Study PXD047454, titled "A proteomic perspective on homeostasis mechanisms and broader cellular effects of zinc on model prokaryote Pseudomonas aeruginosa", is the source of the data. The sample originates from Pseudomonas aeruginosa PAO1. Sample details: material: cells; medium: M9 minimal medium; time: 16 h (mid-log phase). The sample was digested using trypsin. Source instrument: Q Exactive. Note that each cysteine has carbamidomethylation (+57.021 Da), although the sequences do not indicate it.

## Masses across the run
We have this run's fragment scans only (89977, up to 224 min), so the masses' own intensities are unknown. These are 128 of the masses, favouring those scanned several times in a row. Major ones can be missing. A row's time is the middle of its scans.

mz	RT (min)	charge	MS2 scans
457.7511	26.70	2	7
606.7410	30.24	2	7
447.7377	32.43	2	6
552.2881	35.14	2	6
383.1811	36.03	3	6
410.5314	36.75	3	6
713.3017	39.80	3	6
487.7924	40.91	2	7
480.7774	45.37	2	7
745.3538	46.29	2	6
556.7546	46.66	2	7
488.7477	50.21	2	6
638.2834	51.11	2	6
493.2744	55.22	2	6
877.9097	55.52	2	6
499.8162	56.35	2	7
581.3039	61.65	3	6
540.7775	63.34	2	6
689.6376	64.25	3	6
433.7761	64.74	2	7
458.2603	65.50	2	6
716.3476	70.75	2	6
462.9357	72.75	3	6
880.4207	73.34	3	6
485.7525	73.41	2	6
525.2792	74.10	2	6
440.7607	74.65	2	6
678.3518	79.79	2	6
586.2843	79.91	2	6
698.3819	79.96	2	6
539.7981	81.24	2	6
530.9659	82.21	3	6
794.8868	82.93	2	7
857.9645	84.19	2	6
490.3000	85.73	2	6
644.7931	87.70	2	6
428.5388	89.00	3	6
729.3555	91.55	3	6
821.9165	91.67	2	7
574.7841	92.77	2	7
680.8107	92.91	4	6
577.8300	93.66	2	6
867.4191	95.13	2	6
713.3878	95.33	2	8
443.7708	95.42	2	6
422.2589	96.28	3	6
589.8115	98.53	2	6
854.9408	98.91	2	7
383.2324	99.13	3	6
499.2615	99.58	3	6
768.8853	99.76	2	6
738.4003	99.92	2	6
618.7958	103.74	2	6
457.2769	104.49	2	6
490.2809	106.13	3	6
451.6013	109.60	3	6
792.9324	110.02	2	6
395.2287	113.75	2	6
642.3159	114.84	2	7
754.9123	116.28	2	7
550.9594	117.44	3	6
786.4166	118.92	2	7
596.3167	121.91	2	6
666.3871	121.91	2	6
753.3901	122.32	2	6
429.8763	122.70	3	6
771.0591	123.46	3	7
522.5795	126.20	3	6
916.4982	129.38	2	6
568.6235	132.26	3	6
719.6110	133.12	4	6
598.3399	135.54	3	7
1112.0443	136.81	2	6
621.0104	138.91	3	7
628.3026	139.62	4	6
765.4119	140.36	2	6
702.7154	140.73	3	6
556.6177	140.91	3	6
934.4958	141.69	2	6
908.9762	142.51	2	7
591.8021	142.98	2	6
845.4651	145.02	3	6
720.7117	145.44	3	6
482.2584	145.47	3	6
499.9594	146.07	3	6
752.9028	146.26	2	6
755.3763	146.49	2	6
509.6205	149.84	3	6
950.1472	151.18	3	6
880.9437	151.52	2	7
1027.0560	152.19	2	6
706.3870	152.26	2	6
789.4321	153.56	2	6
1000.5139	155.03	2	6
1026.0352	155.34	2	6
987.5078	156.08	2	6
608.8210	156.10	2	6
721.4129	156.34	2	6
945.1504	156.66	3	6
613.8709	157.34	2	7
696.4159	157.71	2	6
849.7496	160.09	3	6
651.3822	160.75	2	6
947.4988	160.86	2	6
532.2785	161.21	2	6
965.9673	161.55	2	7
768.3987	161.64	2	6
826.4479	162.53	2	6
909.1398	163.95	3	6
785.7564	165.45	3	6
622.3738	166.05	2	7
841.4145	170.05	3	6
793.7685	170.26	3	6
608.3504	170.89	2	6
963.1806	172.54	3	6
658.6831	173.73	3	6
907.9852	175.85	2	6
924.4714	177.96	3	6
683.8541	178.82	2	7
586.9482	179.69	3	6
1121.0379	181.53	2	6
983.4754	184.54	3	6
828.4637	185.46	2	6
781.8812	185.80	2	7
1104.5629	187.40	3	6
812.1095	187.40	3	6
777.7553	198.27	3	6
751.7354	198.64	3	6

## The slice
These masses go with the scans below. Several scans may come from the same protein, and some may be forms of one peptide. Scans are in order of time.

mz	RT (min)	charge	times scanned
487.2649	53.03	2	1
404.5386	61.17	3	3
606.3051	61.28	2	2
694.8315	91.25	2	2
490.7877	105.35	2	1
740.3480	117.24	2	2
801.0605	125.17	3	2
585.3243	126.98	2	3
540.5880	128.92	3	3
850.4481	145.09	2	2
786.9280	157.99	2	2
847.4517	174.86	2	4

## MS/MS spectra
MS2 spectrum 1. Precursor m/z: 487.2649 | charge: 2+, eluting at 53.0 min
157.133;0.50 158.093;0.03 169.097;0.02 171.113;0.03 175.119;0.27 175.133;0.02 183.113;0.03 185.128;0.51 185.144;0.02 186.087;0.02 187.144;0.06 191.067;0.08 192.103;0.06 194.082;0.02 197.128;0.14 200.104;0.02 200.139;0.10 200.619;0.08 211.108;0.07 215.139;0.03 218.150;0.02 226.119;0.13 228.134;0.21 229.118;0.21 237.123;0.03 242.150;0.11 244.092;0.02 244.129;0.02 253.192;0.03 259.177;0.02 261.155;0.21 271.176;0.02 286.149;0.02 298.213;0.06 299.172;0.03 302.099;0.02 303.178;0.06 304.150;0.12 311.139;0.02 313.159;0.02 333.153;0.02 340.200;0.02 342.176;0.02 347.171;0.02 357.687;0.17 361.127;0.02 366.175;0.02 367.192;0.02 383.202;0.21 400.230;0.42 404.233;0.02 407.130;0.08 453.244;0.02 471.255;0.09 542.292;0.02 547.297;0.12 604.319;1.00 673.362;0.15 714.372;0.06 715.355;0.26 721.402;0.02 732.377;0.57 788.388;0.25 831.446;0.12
Peak identities: {"y1 +R": 175.119, "y2 +Q": 303.178, "y3 +P": 400.230, "y4 +F": 547.297, "y5 +G": 604.319, "y6 +Q": 732.377, "y7 +V": 831.446, "b3 +AAV": 242.150, "y1-17": 158.093, "y2-17": 286.149, "y3-17": 383.202, "y6-17": 715.355, "int(AV)": 171.113, "int(QG)": 186.087, "int(VQ-28)": 200.139, "int(PQ)": 226.119, "int(VQ)": 228.134, "int(AVQ)": 299.172, "int(QGF)": 333.153}
Putative peptide: AAVQGFPQR (almost certain)
From: RNA polymerase-associated protein RapA (rapA, Q9HYT6)

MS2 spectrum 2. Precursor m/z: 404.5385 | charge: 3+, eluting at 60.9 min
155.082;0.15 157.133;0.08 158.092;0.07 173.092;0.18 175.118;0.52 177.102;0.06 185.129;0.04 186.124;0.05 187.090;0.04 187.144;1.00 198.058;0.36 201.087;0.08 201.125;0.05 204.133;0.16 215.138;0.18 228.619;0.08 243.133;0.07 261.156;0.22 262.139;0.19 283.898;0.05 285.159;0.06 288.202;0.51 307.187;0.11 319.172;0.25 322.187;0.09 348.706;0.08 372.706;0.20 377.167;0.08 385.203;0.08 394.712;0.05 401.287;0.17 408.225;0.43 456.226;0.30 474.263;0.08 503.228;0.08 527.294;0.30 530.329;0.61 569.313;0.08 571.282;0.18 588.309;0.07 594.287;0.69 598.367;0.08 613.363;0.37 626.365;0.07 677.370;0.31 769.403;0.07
Peak identities: {"y1 +R": 175.118, "y3 +SG": 319.172, "y4 +H": 456.226, "y4^2+": 228.619, "y5 +L": 569.313, "y5^2+": 285.159, "y7 +AE": 769.403, "y7^2+": 385.203, "b2 +EA": 201.087, "y1-17": 158.092, "a2": 173.092}
Putative peptide: EALEAELHSGR (almost certain)
From: RNA polymerase-associated protein RapA (rapA, Q9HYT6)
Likely co-fragmented peptide: VRVDGVNGELR/3 at m/z 405.23, with y2 288.202, y4 474.263, b5 527.294, y5 588.309, b6 626.365

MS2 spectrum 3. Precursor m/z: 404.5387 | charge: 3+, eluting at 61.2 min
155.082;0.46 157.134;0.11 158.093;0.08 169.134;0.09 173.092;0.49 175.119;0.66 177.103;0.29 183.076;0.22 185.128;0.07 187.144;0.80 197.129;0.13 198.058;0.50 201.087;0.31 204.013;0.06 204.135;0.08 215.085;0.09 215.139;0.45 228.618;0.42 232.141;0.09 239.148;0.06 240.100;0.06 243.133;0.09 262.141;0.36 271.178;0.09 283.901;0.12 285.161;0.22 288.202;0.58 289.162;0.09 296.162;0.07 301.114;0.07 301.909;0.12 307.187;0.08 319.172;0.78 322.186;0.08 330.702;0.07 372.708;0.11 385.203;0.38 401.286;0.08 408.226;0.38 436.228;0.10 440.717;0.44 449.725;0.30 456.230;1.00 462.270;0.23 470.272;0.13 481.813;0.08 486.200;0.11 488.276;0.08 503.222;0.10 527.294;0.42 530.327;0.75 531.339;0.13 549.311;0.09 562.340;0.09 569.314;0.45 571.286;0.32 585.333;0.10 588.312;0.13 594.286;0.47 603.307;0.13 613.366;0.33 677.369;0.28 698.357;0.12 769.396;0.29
The same precursor as scan 2 and at about the same time. Shared peaks include that scan's y1, y3, y4, y4^2+, y5, y5^2+, y7 and y7^2+.
Peak identities: {"y1 +R": 175.119, "y2 +G": 232.141, "y3 +S": 319.172, "y4 +H": 456.230, "y4^2+": 228.618, "y5 +L": 569.314, "y5^2+": 285.161, "y6 +E": 698.357, "y7 +A": 769.396, "y7^2+": 385.203, "y8^2+ +E": 449.725, "b2 +EA": 201.087, "y1-17": 158.093, "y8-18^2+": 440.717, "b2-18": 183.076, "b3-18": 296.162, "a2": 173.092}
Putative peptide: EALEAELHSGR (almost certain)
From: RNA polymerase-associated protein RapA (rapA, Q9HYT6)
Likely co-fragmented peptide: EQLFGGR/2 at m/z 403.71, with y3 289.162, y4 436.228, y5 549.311, y6 677.369

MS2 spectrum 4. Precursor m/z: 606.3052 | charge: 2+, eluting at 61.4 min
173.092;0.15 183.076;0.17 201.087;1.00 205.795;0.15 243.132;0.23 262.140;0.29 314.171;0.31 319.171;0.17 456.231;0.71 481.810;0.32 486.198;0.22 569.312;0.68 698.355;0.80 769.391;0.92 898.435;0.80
The same neutral mass as scan 3, at another charge and at about the same time. Recurring here: that scan's b2, y3, y4, y5, y6 and y7.
Peak identities: {"y3 +SGR": 319.171, "y4 +H": 456.231, "y5 +L": 569.312, "y6 +E": 698.355, "y7 +A": 769.391, "y8 +E": 898.435, "b2 +EA": 201.087, "b3 +L": 314.171, "b2-18": 183.076, "a2": 173.092, "int(LE)": 243.132}
Putative peptide: EALEAELHSGR (almost certain)
From: RNA polymerase-associated protein RapA (rapA, Q9HYT6)

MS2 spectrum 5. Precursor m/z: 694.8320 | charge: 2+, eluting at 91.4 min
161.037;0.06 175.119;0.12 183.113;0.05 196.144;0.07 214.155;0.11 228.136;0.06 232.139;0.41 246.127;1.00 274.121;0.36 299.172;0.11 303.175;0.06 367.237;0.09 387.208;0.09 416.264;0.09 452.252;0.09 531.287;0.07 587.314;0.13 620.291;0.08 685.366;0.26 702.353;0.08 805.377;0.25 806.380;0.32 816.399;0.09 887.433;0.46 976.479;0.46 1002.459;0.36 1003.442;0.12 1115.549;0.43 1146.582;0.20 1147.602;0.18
Peak identities: {"y1 +R": 175.119, "y2 +G": 232.139, "y3 +A": 303.175, "y4 +L": 416.264, "y5 +D": 531.287, "y7 +GN": 702.353, "y8 +N": 816.399, "y9 +A": 887.433, "y10 +D": 1002.459, "y11 +L": 1115.549, "b2 +CL": 274.121, "b3 +L": 387.208, "a2": 246.127}
Putative peptide: CLLDANGNDLAGR (almost certain)
From: RNA polymerase-associated protein RapA (rapA, Q9HYT6)

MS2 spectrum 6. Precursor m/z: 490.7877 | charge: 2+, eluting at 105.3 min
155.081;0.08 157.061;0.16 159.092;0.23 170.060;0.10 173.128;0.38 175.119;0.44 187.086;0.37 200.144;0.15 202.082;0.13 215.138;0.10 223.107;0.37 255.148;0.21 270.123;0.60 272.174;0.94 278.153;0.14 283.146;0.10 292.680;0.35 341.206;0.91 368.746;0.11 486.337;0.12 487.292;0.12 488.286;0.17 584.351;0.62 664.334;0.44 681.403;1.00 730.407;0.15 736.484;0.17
Peak identities: {"y1 +R": 175.119, "y5": 584.351, "y5^2+": 292.680, "y6 +P": 681.403, "y6^2+": 341.206, "a2": 272.174, "Imm-W": 159.092}
Putative peptide: WLPPQALR (almost certain)
From: RNA polymerase-associated protein RapA (rapA, Q9HYT6)

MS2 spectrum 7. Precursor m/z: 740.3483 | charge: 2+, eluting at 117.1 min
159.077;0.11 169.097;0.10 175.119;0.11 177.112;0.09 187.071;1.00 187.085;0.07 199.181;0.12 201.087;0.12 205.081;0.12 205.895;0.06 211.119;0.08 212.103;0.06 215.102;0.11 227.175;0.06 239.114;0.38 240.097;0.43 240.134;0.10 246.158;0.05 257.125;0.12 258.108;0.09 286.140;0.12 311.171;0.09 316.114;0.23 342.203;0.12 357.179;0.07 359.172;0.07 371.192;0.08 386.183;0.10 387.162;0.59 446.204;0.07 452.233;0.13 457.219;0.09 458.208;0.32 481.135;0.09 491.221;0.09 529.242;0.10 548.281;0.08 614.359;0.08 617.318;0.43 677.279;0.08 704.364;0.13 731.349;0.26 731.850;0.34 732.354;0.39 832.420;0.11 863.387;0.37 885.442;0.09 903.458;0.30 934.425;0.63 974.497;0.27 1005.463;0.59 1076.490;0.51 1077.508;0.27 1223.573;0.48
Peak identities: {"y1 +R": 175.119, "y2 +A": 246.158, "y5 +EEL": 617.318, "y6 +D": 732.354, "y8 +AM": 934.425, "y9 +A": 1005.463, "y10 +A": 1076.490, "y11 +F": 1223.573, "b2 +QQ": 257.125, "b8": 863.387, "b2-18": 239.114, "b2-17": 240.097, "b3-18": 386.183, "b3-17": 387.162, "b4-18": 457.219, "b4-17": 458.208, "b5-17": 529.242, "precursor-18^2+": 731.349, "precursor-18^2+ isotope": 731.850}
Putative peptide: QQFAAAMDEELAR (almost certain)
From: RNA polymerase-associated protein RapA (rapA, Q9HYT6)

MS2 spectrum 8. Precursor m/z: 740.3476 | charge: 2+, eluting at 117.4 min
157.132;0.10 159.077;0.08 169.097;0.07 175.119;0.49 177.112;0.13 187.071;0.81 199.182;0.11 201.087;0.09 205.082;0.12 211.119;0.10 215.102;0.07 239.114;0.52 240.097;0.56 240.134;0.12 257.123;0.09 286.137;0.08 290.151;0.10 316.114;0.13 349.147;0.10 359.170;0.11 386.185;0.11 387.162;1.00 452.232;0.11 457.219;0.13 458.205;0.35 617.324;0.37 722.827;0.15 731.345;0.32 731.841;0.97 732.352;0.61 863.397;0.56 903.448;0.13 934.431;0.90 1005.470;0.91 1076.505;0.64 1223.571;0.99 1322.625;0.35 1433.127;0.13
Same precursor as scan 7 and at about the same time. Shared peaks include that scan's b2, y1, y5, y6, y8, y9, y10 and y11.
Peak identities: {"y1 +R": 175.119, "y5": 617.324, "y6 +D": 732.352, "y7 +M": 863.397, "y8 +A": 934.431, "y9 +A": 1005.470, "y10 +A": 1076.505, "y11 +F": 1223.571, "b2 +QQ": 257.123, "b2-18": 239.114, "b2-17": 240.097, "b3-18": 386.185, "b3-17": 387.162, "b4-18": 457.219, "b4-17": 458.205, "precursor-18^2+": 731.345, "precursor-17^2+": 731.841, "int(FAA)": 290.151}
Putative peptide: QQFAAAMDEELAR (almost certain)
From: RNA polymerase-associated protein RapA (rapA, Q9HYT6)

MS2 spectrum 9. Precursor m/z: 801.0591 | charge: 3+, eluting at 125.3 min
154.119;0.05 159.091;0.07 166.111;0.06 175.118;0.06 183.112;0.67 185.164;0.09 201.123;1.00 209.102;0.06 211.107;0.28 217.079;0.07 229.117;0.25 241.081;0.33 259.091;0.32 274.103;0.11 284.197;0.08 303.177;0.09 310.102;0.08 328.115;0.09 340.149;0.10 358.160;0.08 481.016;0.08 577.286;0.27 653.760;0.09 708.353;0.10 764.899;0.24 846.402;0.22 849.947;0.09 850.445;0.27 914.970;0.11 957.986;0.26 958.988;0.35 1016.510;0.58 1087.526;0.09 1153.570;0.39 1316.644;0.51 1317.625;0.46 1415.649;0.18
Peak identities: {"y1 +R": 175.118, "y2 +Q": 303.177, "y7": 846.402, "y9 +GL": 1016.510, "y10 +H": 1153.570, "y10^2+": 577.286, "y11 +Y": 1316.644, "y12^2+ +V": 708.353, "y13^2+ +L": 764.899, "y15^2+ +GL": 849.947, "y17^2+ +SE": 957.986, "b2 +EV": 229.117, "b3 +E": 358.160, "b2-18": 211.107, "b3-18": 340.149, "a2": 201.123, "int(EE-18)": 241.081, "int(EE)": 259.091, "int(SEG)": 274.103, "int(GLL)": 284.197}
Putative peptide: EVEESEGLLVYHGLTAQNEQR (almost certain)
From: RNA polymerase-associated protein RapA (rapA, Q9HYT6)

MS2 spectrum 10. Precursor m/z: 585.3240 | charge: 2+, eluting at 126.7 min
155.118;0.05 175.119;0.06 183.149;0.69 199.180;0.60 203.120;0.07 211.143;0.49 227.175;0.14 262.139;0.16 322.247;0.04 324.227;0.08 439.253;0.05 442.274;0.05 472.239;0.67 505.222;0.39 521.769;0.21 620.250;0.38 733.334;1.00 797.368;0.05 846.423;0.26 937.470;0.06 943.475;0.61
Peak identities: {"y2 +DK": 262.139, "y5 +GGE": 505.222, "y6 +D": 620.250, "y7 +L": 733.334, "y8 +L": 846.423, "y9 +P": 943.475, "y9^2+": 472.239, "b2 +LL": 227.175, "b3 +P": 324.227, "a2": 199.180, "int(LP-28)": 183.149, "int(LP)": 211.143, "int(PLLD)": 439.253}
Putative peptide: LLPLLDGGEDK (almost certain)
From: RNA polymerase-associated protein RapA (rapA, Q9HYT6)

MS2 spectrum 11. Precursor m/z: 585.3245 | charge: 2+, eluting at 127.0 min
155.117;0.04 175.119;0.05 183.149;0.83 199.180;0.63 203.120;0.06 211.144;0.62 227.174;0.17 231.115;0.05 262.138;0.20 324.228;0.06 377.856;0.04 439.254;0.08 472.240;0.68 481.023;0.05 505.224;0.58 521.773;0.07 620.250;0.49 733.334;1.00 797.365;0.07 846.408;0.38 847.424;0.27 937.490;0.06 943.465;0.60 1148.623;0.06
The same precursor as scan 10 and at about the same time. The peaks in common include scan 10's b3, y2, y5, y6, y7, y8, y9 and y9^2+.
Peak identities: {"y2 +DK": 262.138, "y5 +GGE": 505.224, "y6 +D": 620.250, "y7 +L": 733.334, "y8 +L": 846.408, "y9 +P": 943.465, "y9^2+": 472.240, "b2 +LL": 227.174, "b3 +P": 324.228, "a2": 199.180, "int(LP-28)": 183.149, "int(LP)": 211.144, "int(PLLD)": 439.254}
Putative peptide: LLPLLDGGEDK (almost certain)
From: RNA polymerase-associated protein RapA (rapA, Q9HYT6)

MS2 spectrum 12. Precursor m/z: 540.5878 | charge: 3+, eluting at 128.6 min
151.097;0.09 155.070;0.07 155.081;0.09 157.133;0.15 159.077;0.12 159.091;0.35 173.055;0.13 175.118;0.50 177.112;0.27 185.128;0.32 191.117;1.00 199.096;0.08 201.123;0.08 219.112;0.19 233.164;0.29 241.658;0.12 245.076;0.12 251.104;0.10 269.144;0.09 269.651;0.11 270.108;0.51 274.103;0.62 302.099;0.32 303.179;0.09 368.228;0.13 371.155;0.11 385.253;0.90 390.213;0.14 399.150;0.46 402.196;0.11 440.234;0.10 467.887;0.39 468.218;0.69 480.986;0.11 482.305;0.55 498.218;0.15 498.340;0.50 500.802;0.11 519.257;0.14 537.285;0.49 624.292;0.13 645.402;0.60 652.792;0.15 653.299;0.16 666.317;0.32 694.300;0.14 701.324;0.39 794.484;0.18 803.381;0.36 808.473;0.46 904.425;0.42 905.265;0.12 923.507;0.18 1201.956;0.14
Peak identities: {"y3 +GWK": 390.213, "y4 +E": 519.257, "y5 +F": 666.317, "y6 +H": 803.381, "y6^2+": 402.196, "y7 +T": 904.425, "y10^2+ +DEV": 624.292, "y11^2+ +G": 652.792, "y12^2+ +P": 701.324, "y12^3+": 467.887, "b2 +FA": 219.112, "a2": 191.117, "int(PGD)": 270.108, "int(GDE)": 302.099, "int(PGDE)": 399.150, "int(PGDEV)": 498.218, "Imm-W": 159.091, "y11^2+ isotope": 653.299}
Putative peptide: FAPGDEVTHFEGWK (almost certain)
From: RNA polymerase-associated protein RapA (rapA, Q9HYT6)

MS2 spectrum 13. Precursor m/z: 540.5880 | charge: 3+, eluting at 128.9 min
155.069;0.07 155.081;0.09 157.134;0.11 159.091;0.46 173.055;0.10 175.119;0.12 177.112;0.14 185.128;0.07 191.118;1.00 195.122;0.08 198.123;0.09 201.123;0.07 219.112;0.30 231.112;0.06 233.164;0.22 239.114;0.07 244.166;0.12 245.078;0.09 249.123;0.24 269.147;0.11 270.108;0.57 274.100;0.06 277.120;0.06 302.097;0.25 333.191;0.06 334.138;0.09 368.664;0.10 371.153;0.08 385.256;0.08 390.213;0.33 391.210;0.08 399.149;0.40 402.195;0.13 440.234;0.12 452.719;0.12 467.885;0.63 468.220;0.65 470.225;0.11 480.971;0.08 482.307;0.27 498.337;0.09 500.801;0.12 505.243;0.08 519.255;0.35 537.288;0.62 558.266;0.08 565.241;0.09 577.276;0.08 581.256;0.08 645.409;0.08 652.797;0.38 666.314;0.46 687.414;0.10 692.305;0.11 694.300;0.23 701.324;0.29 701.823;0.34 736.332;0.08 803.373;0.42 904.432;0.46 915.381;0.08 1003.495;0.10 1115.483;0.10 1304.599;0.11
The same precursor as scan 12 and at about the same time. The peaks in common include scan 12's y4, y5, y6, y6^2+, y7, y11^2+, y12^2+ and y12^3+.
Peak identities: {"y2 +WK": 333.191, "y3 +G": 390.213, "y4 +E": 519.255, "y5 +F": 666.314, "y6 +H": 803.373, "y6^2+": 402.195, "y7 +T": 904.432, "y7^2+": 452.719, "y8 +V": 1003.495, "y11 +GDE": 1304.599, "y11^2+": 652.797, "y12^2+ +P": 701.324, "y12^3+": 467.885, "b2 +FA": 219.112, "y9-17^2+": 558.266, "a2": 191.118, "int(PGD)": 270.108, "int(GDE)": 302.097, "int(FEG)": 334.138, "int(PGDE)": 399.149, "Imm-W": 159.091, "y12^3+ isotope": 468.220, "y12^2+ isotope": 701.823}
Putative peptide: FAPGDEVTHFEGWK (almost certain)
From: RNA polymerase-associated protein RapA (rapA, Q9HYT6)

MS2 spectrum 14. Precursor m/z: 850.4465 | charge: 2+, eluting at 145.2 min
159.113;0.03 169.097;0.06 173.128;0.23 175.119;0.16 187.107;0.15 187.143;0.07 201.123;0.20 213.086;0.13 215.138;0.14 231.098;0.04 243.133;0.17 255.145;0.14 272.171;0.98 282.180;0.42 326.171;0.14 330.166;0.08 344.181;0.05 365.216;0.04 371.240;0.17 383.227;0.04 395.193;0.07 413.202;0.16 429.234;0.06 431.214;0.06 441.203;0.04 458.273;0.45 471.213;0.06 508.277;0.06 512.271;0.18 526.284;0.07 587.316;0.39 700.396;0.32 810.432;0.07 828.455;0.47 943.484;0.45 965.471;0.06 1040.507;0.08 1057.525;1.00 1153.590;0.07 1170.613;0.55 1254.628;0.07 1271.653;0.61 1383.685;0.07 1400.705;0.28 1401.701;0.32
Peak identities: {"y1 +R": 175.119, "y2 +P": 272.171, "y3 +V": 371.240, "y4 +S": 458.273, "y5 +E": 587.316, "y6 +L": 700.396, "y7 +Q": 828.455, "y8 +D": 943.484, "y9 +N": 1057.525, "y10 +L": 1170.613, "y11 +T": 1271.653, "y12 +E": 1400.705, "b2 +VS": 187.107, "b4 +LE": 429.234, "y2-17": 255.145, "y9-17": 1040.507, "y10-17": 1153.590, "y11-17": 1254.628, "y12-17": 1383.685, "b2-18": 169.097, "b3-18": 282.180, "b5-18": 512.271, "a2": 159.113, "int(SL-28)": 173.128, "int(TL-28)": 187.143, "int(SL)": 201.123, "int(ET-18)": 213.086, "int(TL)": 215.138, "int(ET)": 231.098, "int(LE)": 243.133, "int(LET-18)": 326.171, "int(SLE)": 330.166, "int(LET)": 344.181, "int(ESVP)": 413.202, "int(SLET)": 431.214, "y12 isotope": 1401.701}
Putative peptide: VSLETLNDQLESVPR (almost certain)
From: RNA polymerase-associated protein RapA (rapA, Q9HYT6)

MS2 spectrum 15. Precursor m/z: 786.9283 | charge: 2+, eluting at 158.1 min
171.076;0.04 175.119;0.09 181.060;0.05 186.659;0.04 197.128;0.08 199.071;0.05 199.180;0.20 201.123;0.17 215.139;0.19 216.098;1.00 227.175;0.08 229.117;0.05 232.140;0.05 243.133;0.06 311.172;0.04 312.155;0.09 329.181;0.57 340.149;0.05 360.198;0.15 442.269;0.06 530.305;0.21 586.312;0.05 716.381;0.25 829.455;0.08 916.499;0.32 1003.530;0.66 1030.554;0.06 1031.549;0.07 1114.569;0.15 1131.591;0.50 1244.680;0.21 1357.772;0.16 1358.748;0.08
Peak identities: {"y1 +R": 175.119, "y4 +GGA": 360.198, "y6 +GL": 530.305, "y7 +W": 716.381, "y9 +SL": 916.499, "y10 +S": 1003.530, "y11 +Q": 1131.591, "y12 +L": 1244.680, "b2 +SQ": 216.098, "b3 +L": 329.181, "b4 +L": 442.269, "y11-17": 1114.569, "b2-17": 199.071, "b3-18": 311.172, "b3-17": 312.155, "int(LL-28)": 199.180, "int(SL)": 201.123, "int(LL)": 227.175}
Putative peptide: SQLLQSSLWGLGGAR (almost certain)
From: RNA polymerase-associated protein RapA (rapA, Q9HYT6)

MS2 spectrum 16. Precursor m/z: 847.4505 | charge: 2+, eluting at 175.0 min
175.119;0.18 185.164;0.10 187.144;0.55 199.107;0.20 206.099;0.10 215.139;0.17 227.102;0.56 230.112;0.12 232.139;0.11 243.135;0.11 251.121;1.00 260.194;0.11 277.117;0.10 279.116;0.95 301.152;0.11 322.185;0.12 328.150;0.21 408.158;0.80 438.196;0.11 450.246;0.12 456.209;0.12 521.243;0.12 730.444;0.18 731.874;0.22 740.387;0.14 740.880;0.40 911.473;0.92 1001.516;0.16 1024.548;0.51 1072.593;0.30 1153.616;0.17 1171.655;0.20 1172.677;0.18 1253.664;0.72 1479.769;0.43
Peak identities: {"y1 +R": 175.119, "y2 +F": 322.185, "y3 +Q": 450.246, "y7": 911.473, "y8 +L": 1024.548, "y10 +TQ": 1253.664, "y12 +PE": 1479.769, "y12^2+": 740.387, "b2 +TL": 215.139, "y12-17^2+": 731.874, "a2": 187.144, "int(PET)": 328.150, "int(PETQ)": 456.209}
Putative peptide: TLPETQLSNFIQFR (almost certain)
From: RNA polymerase-associated protein RapA (rapA, Q9HYT6)

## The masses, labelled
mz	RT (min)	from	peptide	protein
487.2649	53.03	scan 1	AAVQGFPQR	rapA
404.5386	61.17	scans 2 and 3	EALEAELHSGR	rapA
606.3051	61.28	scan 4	EALEAELHSGR	rapA
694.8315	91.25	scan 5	CLLDANGNDLAGR	rapA
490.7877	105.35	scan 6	WLPPQALR	rapA
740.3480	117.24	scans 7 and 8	QQFAAAMDEELAR	rapA
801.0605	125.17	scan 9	EVEESEGLLVYHGLTAQNEQR	rapA
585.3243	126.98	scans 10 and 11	LLPLLDGGEDK	rapA
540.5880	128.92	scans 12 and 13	FAPGDEVTHFEGWK	rapA
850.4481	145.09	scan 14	VSLETLNDQLESVPR	rapA
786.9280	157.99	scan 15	SQLLQSSLWGLGGAR	rapA
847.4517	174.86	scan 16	TLPETQLSNFIQFR	rapA

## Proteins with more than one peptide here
- Scans 1, 2, 3, 4, 5, 6, 7, 8, 9, 10, 11, 12, 13, 14, 15 and 16: 11 peptides of RNA polymerase-associated protein RapA (rapA, Q9HYT6). These scans cover residues 58-71, 76-110, 138-152, 418-426, 635-645, 659-669, 819-854 and 892-904 of its 950 residues.